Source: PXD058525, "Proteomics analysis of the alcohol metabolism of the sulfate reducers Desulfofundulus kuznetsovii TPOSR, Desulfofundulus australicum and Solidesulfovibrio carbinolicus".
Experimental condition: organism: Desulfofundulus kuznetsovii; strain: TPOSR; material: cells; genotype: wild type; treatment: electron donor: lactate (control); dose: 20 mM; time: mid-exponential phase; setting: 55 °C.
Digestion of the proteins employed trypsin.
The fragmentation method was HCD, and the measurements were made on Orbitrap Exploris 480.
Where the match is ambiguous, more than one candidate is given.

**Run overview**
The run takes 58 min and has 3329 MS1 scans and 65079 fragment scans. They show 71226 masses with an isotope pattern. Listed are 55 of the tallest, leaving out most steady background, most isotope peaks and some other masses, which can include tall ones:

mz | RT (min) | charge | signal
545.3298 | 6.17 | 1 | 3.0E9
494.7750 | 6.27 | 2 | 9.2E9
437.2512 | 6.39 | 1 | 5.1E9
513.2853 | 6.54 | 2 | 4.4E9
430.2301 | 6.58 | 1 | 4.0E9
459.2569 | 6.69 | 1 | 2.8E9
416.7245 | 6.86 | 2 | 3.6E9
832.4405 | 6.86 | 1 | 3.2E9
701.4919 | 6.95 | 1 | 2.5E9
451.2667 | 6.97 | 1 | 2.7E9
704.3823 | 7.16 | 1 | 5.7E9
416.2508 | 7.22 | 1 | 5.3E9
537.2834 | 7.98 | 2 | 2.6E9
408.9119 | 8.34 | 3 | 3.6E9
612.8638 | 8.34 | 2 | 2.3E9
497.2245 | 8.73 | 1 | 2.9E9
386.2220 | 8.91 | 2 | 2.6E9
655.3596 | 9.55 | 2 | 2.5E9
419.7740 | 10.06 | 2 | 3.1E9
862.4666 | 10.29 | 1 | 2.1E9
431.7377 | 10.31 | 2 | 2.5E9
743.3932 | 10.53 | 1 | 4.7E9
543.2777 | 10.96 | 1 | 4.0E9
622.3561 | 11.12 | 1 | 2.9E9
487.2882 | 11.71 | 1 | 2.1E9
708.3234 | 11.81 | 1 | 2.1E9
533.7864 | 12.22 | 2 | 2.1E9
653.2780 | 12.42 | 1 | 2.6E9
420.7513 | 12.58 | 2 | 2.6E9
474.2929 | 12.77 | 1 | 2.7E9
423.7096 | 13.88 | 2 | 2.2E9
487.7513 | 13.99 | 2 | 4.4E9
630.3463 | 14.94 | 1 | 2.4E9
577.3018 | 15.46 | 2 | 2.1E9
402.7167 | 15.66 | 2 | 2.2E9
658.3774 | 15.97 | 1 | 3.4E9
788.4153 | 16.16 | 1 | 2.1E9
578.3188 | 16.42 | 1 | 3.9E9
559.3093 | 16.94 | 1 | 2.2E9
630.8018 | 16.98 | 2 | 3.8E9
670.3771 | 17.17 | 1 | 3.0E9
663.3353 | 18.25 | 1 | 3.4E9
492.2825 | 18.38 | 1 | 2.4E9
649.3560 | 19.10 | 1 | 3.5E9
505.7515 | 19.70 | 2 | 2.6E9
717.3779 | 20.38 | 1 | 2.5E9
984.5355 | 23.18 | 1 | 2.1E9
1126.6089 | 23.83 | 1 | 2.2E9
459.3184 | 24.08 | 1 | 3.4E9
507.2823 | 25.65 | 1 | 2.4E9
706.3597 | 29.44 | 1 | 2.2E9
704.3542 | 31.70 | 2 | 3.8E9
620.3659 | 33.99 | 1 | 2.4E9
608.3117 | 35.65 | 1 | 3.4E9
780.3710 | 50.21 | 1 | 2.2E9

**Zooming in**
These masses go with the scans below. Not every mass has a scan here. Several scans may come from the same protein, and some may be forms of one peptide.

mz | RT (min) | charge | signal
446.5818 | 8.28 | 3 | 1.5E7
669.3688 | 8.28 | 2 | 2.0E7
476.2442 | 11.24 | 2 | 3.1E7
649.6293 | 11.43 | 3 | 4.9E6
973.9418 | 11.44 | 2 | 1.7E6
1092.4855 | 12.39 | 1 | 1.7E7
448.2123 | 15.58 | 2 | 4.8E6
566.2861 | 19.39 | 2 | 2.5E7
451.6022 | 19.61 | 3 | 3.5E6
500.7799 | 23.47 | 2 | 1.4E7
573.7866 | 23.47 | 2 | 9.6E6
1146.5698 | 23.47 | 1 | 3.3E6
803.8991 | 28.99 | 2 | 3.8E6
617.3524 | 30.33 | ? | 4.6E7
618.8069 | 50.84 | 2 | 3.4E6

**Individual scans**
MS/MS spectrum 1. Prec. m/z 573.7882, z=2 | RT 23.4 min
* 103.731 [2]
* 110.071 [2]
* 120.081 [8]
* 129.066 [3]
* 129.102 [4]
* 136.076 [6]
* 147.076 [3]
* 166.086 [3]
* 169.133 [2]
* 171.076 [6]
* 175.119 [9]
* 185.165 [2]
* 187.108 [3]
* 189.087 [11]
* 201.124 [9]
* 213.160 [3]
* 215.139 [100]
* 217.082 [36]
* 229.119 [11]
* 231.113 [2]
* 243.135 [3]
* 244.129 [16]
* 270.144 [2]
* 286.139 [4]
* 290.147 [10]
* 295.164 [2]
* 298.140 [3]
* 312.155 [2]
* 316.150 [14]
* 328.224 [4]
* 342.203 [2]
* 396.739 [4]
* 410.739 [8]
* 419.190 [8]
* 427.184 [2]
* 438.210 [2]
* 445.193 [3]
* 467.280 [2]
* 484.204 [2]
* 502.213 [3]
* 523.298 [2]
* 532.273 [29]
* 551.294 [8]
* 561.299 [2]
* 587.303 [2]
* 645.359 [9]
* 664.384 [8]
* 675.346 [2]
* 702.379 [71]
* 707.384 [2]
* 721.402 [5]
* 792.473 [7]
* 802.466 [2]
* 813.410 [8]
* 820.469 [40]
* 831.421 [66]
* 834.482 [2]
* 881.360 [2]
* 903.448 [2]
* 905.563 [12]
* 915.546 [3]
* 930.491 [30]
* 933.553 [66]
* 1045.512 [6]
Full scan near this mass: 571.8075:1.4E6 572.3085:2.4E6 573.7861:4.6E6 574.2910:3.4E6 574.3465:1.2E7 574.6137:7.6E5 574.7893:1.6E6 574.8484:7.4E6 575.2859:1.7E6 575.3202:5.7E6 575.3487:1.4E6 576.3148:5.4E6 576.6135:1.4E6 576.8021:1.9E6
Explained peaks: y(1) = 175.119 | y(2) = 290.147 | y(3) = 419.190 | y(4) = 532.273 | y(5) = 645.359 | y(6) = 702.379 | y(7) = 831.421 | y(8) = 930.491 | y(9) = 1045.512 | b(2) = 217.082 | b(3) = 316.150 | b(4) = 445.193 | b(5) = 502.213 | y(7)-18 = 813.410 | b(3)-18 = 298.140 | b(4)-18 = 427.184 | b(5)-18 = 484.204 | a(2) = 189.087 | internal VE-28 = 201.124 | internal LE-28 = 215.139 | internal VE = 229.119 | internal LE = 243.135 | internal VEG = 286.139
ID: TDVEGILEDR
ID confidence: 99%
Protein: Acetylglutamate kinase (argB, A0A1M6J1V5, Desulfofundulus thermosubterraneus)

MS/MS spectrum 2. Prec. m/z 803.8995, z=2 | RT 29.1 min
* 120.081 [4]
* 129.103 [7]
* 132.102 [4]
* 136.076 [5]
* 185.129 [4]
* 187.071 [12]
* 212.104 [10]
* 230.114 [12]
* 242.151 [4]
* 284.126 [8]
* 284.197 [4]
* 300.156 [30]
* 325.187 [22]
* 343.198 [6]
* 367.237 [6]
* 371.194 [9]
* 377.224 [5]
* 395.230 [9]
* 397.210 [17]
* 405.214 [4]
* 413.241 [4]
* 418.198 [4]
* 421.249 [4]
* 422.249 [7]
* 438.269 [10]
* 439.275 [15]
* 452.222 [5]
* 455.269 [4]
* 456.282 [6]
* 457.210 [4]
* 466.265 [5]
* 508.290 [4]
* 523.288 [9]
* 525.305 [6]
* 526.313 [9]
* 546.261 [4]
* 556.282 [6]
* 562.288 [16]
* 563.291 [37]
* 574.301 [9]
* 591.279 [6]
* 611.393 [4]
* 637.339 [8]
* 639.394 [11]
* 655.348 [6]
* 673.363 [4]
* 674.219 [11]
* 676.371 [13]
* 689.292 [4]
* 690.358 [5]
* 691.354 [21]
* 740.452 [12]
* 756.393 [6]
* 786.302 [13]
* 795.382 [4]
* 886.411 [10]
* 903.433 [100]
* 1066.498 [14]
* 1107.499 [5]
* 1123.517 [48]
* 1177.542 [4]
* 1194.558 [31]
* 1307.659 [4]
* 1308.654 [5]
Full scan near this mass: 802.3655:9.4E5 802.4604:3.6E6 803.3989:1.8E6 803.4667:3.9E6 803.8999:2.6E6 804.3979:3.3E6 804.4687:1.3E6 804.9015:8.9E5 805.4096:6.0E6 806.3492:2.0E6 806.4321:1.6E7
Explained peaks: y(2) = 230.114 | y(6) = 691.354 | y(8) = 903.433 | y(8)^2 = 452.222 | y(9) = 1066.498 | y(10) = 1123.517 | y(11) = 1194.558 | b(2) = 187.071 | b(3) = 300.156 | b(4) = 413.241 | y(2)-18 = 212.104 | y(8)-17 = 886.411 | b(4)-18 = 395.230 | b(5)-18 = 466.265 | b(6)-18 = 523.288 | prec-17^2 = 795.382 | internal LA = 185.129 | internal LAG = 242.151 | internal GLL = 284.197 | internal LAGY = 405.214 | F immonium = 120.081 | Y immonium = 136.076
ID: EGLLAGYPDGTFRPN
ID confidence: 99%
Protein: FecR family protein (SAMN02745219_00178, A0A1M6AKB5, Desulfofundulus thermosubterraneus)

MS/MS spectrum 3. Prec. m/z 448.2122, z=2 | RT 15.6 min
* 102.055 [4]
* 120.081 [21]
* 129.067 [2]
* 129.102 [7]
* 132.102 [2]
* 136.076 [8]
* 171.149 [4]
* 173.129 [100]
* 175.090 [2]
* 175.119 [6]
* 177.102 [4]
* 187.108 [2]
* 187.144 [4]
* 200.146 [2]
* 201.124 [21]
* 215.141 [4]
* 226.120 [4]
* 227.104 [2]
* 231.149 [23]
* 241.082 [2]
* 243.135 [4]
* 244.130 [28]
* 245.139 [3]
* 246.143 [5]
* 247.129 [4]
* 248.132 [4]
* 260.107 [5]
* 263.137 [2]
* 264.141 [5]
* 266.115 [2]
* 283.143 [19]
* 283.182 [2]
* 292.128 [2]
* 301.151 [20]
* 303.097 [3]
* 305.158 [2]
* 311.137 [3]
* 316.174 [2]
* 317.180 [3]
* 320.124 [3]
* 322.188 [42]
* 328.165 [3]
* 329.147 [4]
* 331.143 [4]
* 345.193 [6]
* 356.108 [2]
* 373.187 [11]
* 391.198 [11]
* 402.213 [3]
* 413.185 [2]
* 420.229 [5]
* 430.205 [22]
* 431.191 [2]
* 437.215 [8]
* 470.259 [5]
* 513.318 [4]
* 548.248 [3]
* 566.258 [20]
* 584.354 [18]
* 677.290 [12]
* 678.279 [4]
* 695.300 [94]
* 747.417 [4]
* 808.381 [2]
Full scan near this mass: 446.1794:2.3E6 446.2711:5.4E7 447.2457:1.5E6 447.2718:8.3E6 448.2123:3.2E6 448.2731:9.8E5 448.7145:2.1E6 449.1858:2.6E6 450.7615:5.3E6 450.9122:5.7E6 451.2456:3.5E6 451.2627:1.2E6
Explained peaks: y(1) = 175.119 | y(2) = 322.188 | y(3) = 437.215 | y(4) = 566.258 | y(5) = 695.300 | y(6) = 808.381 | b(2) = 201.124 | y(2)-17 = 305.158 | y(4)-18 = 548.248 | y(5)-18 = 677.290 | y(5)-17 = 678.279 | a(2) = 173.129 | internal LE-28 = 215.141 | internal LE = 243.135 | E immonium = 102.055 | F immonium = 120.081
ID: SLEEDFR
ID confidence: 98%
Protein: CRISPR-associated endonuclease/helicase Cas3 (SAMN02745218_01255, A0A1M4Y633, Desulfofundulus australicus)

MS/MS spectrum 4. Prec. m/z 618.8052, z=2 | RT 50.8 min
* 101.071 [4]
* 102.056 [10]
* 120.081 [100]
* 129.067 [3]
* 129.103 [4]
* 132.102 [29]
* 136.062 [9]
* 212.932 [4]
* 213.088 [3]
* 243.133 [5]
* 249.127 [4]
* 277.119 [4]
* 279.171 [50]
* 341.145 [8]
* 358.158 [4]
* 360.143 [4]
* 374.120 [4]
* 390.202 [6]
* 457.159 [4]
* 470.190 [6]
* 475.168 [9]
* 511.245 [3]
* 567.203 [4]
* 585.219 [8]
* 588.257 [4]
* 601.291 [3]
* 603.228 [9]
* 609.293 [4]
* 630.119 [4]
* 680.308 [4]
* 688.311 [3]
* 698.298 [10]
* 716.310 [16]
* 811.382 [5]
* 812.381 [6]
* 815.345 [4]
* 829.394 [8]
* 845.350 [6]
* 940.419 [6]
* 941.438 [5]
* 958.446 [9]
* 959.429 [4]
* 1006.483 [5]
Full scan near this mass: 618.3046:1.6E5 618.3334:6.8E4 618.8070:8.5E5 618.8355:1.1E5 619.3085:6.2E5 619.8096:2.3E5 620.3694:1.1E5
Explained peaks: none made
ID: no peptide assigned

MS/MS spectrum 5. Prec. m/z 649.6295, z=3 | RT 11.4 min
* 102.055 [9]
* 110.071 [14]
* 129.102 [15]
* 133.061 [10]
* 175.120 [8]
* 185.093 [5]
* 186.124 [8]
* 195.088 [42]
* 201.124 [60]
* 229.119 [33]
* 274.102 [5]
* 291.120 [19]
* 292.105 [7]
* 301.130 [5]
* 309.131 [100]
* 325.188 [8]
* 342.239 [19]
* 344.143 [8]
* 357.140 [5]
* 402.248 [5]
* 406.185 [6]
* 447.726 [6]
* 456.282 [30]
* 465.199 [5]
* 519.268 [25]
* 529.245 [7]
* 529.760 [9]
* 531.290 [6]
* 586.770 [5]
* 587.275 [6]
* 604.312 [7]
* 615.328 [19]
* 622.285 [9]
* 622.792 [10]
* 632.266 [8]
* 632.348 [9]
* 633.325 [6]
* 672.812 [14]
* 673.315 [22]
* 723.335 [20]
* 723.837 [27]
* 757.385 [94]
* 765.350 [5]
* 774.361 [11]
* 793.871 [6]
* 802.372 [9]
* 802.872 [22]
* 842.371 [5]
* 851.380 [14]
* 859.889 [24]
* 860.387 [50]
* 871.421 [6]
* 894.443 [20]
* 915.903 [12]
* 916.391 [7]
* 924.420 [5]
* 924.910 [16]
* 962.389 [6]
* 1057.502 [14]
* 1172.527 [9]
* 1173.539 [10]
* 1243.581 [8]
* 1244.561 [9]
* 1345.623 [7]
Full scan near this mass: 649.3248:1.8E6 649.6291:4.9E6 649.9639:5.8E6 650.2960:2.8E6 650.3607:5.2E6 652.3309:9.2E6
Explained peaks: y(1) = 175.120 | y(3) = 402.248 | y(4) = 531.290 | y(6) = 757.385 | y(7) = 894.443 | y(7)^2 = 447.726 | y(8) = 1057.502 | y(9) = 1172.527 | y(9)^2 = 586.770 | y(10) = 1243.581 | y(10)^2 = 622.285 | y(11)^2 = 672.812 | y(12)^2 = 723.335 | y(14)^2 = 802.372 | y(15)^2 = 859.889 | y(16)^2 = 924.420 | b(2) = 229.119 | b(3) = 344.143 | y(13)-17^2 = 765.350 | y(14)-17^2 = 793.871 | y(15)-17^2 = 851.380 | y(16)-17^2 = 915.903 | a(2) = 201.124 | internal DGT = 274.102 | internal YH = 301.130 | E immonium = 102.055 | H immonium = 110.071 | y(9)^2 iso1 = 587.275 | y(10)^2 iso1 = 622.792 | y(11)^2 iso1 = 673.315 | y(12)^2 iso1 = 723.837 | y(9) iso1 = 1173.539
ID: VEDGTTTADYHPEEINR
ID confidence: 99%
Protein: Elongation factor G (SAMN02745219_00901, A0A1M6DGA6, Desulfofundulus thermosubterraneus)

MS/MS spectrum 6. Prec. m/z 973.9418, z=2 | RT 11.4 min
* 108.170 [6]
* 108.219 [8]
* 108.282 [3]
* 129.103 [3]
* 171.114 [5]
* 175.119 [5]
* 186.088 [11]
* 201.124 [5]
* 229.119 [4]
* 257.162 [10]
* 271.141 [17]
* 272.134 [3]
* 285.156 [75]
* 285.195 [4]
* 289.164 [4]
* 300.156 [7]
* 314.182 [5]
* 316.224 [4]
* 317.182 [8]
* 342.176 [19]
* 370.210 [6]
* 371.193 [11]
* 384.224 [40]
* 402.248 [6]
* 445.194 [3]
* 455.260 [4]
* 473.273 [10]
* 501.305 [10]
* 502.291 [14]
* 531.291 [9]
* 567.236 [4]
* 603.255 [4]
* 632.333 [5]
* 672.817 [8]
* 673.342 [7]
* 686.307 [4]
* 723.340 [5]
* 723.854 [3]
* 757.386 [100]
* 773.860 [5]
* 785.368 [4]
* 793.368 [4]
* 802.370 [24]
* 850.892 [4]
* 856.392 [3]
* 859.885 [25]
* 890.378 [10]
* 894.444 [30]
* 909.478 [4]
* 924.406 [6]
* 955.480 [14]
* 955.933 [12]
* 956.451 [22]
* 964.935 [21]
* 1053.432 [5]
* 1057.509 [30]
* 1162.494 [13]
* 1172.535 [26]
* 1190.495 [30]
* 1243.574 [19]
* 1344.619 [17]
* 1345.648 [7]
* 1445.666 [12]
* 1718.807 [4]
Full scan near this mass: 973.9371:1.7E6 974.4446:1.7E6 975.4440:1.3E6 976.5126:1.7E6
Same neutral mass as scan 5, at another charge and at about the same time. Recurring here: that scan's y(8), y(9), y(10), y(11)^2, y(12)^2, y(14)^2, y(15)^2 and y(16)^2.
Explained peaks: y(1) = 175.119 | y(2) = 289.164 | y(3) = 402.248 | y(4) = 531.291 | y(6) = 757.386 | y(7) = 894.444 | y(8) = 1057.509 | y(9) = 1172.535 | y(10) = 1243.574 | y(11) = 1344.619 | y(11)^2 = 672.817 | y(12) = 1445.666 | y(12)^2 = 723.340 | y(13)^2 = 773.860 | y(14)^2 = 802.370 | y(15)^2 = 859.885 | y(16)^2 = 924.406 | b(2) = 229.119 | b(6) = 603.255 | b(9) = 890.378 | b(10) = 1053.432 | b(11) = 1190.495 | y(2)-17 = 272.134 | y(14)-18^2 = 793.368 | y(15)-18^2 = 850.892 | b(7)-18 = 686.307 | a(2) = 201.124 | prec-18^2 = 964.935
ID: VEDGTTTADYHPEEINR
ID confidence: 99%
Protein: Elongation factor G (SAMN02745219_00901, A0A1M6DGA6, Desulfofundulus thermosubterraneus)

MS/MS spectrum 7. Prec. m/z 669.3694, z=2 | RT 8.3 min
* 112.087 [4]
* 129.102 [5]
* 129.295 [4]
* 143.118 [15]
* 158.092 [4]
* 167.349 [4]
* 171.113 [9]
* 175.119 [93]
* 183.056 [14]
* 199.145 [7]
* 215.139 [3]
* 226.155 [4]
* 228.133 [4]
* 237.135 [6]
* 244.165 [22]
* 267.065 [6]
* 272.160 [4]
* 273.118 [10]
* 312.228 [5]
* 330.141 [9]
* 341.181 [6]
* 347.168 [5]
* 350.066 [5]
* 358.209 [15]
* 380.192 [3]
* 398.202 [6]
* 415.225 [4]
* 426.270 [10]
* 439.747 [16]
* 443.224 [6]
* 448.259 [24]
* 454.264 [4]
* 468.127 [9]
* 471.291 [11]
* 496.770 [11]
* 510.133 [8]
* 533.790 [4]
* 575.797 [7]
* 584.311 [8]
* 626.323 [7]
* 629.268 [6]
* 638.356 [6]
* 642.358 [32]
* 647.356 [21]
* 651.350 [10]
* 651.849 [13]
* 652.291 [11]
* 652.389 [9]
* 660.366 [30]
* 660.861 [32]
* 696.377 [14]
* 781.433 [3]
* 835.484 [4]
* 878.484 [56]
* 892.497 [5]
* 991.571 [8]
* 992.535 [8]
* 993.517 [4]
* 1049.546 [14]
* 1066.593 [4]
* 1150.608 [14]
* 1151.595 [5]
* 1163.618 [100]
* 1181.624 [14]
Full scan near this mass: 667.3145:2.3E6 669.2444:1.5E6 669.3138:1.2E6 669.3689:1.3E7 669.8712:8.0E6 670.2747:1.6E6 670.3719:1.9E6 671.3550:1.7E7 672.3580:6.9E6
Explained peaks: y(1) = 175.119 | y(3) = 347.168 | y(6) = 642.358 | y(8)^2 = 448.259 | y(10)^2 = 533.790 | y(11)^2 = 584.311 | b(2) = 171.113 | b(3) = 272.160 | b(5) = 443.224 | b(7) = 696.377 | b(9) = 892.497 | b(10) = 991.571 | b(12) = 1163.618 | y(1)-17 = 158.092 | y(2)-17 = 273.118 | y(3)-17 = 330.141 | y(7)-17 = 781.433 | y(8)-17 = 878.484 | y(8)-17^2 = 439.747 | y(9)-17 = 992.535 | y(9)-17^2 = 496.770 | y(10)-17 = 1049.546 | y(11)-17 = 1150.608 | y(11)-17^2 = 575.797 | a(2) = 143.118 | a(3) = 244.165 | prec-18^2 = 660.366 | prec-17^2 = 660.861 | internal VV = 199.145 | internal IT = 215.139 | R-17 immonium = 112.087
ID: GITGNPRPVVGDR
ID confidence: 99%
Protein: Nicotinate-nucleotide--dimethylbenzimidazole phosphoribosyltransferase (cobT, A0A1M6EZJ1, Desulfofundulus thermosubterraneus)

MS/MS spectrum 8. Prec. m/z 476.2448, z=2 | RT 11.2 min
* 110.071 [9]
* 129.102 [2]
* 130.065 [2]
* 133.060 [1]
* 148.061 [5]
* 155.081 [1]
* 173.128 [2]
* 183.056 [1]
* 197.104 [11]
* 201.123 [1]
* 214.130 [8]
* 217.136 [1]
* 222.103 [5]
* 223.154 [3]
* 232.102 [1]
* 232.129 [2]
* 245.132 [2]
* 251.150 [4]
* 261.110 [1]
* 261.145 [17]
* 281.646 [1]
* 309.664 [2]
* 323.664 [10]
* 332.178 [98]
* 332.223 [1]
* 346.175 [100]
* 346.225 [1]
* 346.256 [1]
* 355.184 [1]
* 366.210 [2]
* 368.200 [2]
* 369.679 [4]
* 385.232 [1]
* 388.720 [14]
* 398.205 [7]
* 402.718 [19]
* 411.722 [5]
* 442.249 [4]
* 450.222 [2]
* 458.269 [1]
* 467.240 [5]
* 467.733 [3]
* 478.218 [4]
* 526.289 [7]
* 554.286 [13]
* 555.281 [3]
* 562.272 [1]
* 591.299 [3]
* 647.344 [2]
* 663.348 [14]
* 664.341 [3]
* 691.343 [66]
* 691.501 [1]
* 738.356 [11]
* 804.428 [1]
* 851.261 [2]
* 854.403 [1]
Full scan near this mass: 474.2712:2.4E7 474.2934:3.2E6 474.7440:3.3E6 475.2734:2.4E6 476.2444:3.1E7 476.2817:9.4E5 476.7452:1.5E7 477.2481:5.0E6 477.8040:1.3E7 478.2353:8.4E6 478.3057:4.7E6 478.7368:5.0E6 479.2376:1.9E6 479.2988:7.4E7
Explained peaks: y(1) = 148.061 | y(2) = 261.145 | y(3) = 398.205 | y(6) = 738.356 | y(6)^2 = 369.679 | b(2) = 214.130 | b(4) = 368.200 | b(5) = 554.286 | b(6) = 691.343 | b(6)^2 = 346.175 | b(7) = 804.428 | b(7)^2 = 402.718 | b(2)-17 = 197.104 | a(5) = 526.289 | a(6) = 663.348 | prec-18^2 = 467.240 | prec-17^2 = 467.733 | internal PG = 155.081 | internal HI-28 = 223.154 | internal HI = 251.150 | internal PGWH = 478.218 | H immonium = 110.071
ID: GRPGWHIE
ID confidence: 50%
Other contenders: GRPGWHLE 50%
Leucine and isoleucine cannot be told apart here.
Protein: Cysteine--tRNA ligase (cysS, A0A4P6HKR2, Solidesulfovibrio carbinolicus)

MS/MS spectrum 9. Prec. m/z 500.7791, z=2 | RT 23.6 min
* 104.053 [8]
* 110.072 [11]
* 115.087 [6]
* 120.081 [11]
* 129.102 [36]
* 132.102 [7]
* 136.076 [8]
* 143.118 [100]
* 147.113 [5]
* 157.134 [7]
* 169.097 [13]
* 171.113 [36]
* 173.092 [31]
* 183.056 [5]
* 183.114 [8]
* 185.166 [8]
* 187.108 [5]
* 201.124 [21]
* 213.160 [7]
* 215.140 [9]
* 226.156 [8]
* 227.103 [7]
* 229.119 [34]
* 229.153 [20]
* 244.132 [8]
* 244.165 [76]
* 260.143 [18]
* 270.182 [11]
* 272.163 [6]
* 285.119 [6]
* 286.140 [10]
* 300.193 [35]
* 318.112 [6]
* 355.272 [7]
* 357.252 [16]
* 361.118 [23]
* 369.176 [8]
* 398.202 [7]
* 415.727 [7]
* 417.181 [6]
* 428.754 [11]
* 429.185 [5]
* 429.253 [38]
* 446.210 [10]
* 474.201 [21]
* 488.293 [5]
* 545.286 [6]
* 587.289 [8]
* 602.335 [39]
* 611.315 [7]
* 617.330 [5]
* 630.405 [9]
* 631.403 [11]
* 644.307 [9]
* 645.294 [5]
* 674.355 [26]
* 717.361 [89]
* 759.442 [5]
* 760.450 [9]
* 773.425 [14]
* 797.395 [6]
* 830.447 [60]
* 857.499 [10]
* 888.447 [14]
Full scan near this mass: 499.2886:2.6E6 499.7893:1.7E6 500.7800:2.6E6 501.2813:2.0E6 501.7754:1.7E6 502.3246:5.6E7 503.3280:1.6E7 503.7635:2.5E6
Explained peaks: y(1) = 147.113 | y(2) = 244.165 | y(3) = 357.252 | y(4) = 488.293 | y(6) = 602.335 | y(7) = 717.361 | y(8) = 830.447 | y(8)^2 = 415.727 | b(2) = 171.113 | b(7) = 644.307 | y(1)-18 = 129.102 | y(2)-18 = 226.156 | a(2) = 143.118 | internal ID-28 = 201.124 | internal ID = 229.119 | internal IDG = 286.140 | internal DGGM = 361.118 | M immonium = 104.053
ID: GIIDGGMIPK
ID confidence: 99%
Protein: Acetylglutamate kinase (argB, A0A1M6J1V5, Desulfofundulus thermosubterraneus)

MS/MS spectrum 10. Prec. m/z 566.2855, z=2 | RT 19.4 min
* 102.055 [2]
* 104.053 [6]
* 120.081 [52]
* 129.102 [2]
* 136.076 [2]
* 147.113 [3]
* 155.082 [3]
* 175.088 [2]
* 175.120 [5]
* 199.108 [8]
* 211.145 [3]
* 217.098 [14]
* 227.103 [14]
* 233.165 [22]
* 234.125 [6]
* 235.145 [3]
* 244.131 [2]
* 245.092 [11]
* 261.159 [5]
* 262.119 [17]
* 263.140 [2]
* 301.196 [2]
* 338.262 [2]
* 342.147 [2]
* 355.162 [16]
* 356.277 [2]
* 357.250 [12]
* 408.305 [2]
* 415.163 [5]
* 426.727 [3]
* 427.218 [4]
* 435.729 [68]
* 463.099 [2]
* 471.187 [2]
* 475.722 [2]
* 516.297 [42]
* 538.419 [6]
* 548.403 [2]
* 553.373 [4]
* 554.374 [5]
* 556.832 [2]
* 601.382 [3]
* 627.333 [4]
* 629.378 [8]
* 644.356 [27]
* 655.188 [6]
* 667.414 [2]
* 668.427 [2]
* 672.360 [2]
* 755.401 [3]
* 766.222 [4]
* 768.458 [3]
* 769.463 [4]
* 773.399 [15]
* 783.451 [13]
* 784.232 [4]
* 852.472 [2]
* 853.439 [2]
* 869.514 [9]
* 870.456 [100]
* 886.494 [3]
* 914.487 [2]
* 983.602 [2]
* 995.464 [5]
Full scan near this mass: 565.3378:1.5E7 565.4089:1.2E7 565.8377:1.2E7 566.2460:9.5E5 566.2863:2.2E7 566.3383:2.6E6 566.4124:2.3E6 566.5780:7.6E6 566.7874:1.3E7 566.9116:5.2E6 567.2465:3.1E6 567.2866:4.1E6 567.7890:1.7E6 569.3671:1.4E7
Explained peaks: y(1) = 175.120 | y(4) = 516.297 | y(5) = 644.356 | y(6) = 773.399 | y(7) = 870.456 | y(7)^2 = 435.729 | b(2) = 262.119 | y(5)-17 = 627.333 | y(7)-18^2 = 426.727 | y(7)-17^2 = 427.218 | b(2)-17 = 245.092 | b(3)-17 = 342.147 | b(4)-17 = 471.187 | a(2) = 234.125 | internal PE-28 = 199.108 | internal PE = 227.103 | internal PEQ = 355.162 | E immonium = 102.055 | M immonium = 104.053 | F immonium = 120.081
ID: FNPEQPMLR
ID confidence: 98%
Protein: FecR family protein (SAMN02745219_00178, A0A1M6AKB5, Desulfofundulus thermosubterraneus)

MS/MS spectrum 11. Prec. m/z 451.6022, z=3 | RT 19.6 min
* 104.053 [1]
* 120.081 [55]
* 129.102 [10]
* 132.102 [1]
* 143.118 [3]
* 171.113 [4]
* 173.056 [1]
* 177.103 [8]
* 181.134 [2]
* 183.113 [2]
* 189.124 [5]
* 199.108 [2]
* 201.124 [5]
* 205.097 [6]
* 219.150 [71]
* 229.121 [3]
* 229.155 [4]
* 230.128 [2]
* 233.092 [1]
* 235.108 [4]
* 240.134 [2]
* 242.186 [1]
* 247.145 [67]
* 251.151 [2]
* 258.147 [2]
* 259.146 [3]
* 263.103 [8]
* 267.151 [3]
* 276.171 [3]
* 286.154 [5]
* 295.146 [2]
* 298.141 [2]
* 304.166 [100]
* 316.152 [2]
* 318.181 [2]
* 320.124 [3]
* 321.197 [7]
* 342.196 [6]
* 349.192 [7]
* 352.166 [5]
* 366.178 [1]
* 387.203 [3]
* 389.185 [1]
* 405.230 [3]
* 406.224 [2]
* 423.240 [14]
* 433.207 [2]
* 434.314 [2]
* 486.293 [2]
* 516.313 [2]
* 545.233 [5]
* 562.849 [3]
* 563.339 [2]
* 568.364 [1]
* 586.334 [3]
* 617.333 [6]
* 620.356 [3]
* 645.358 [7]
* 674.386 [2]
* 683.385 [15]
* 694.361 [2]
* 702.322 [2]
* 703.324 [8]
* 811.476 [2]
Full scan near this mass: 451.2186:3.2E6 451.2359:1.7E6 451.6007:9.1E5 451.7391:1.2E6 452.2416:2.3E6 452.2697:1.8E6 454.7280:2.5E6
Explained peaks: y(6) = 586.334 | y(7) = 683.385 | y(7)^2 = 342.196 | y(8) = 811.476 | y(11)^2 = 562.849 | y(12)^2 = 620.356 | b(2) = 229.121 | b(3) = 316.152 | b(3)-18 = 298.141 | a(2) = 201.124
ID: LDSLIKPPGSLGR
ID confidence: 90%
Protein: Nicotinate-nucleotide--dimethylbenzimidazole phosphoribosyltransferase (cobT, A0A1M6EZJ1, Desulfofundulus thermosubterraneus)

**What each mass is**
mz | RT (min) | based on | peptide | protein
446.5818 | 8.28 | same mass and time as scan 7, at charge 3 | GITGNPRPVVGDR | cobT
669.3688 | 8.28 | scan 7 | GITGNPRPVVGDR | cobT
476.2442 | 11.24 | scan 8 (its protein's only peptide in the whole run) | GRPGWHIE (I or L uncertain) | cysS (rests on one peptide)
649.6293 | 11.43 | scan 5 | VEDGTTTADYHPEEINR | Elongation factor G (A0A1M6DGA6)
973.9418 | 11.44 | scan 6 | VEDGTTTADYHPEEINR | Elongation factor G (A0A1M6DGA6)
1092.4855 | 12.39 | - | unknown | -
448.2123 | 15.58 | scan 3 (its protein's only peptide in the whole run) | SLEEDFR | CRISPR-associated endonuclease/helicase Cas3 (A0A1M4Y633) (rests on one peptide)
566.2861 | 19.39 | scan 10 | FNPEQPMLR | FecR family protein (A0A1M6AKB5)
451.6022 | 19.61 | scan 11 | LDSLIKPPGSLGR | cobT
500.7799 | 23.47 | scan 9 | GIIDGGMIPK | argB
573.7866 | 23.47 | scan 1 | TDVEGILEDR | argB
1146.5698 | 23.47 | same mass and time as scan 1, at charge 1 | TDVEGILEDR | argB
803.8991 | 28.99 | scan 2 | EGLLAGYPDGTFRPN | FecR family protein (A0A1M6AKB5)
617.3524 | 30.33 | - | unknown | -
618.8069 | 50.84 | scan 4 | unknown | -

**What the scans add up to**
- Scans 1 and 9: 2 peptides of Acetylglutamate kinase (argB, A0A1M6J1V5, Desulfofundulus thermosubterraneus). These scans cover residues 213-222 and 244-253 of its 295 residues.
- Scans 2 and 10: 2 peptides of FecR family protein (SAMN02745219_00178, A0A1M6AKB5, Desulfofundulus thermosubterraneus). These scans cover residues 128-142 and 199-207 of its 886 residues.
- Scans 7 and 11: 2 peptides of Nicotinate-nucleotide--dimethylbenzimidazole phosphoribosyltransferase (cobT, A0A1M6EZJ1, Desulfofundulus thermosubterraneus). These scans cover residues 25-37 and 47-59 of its 355 residues.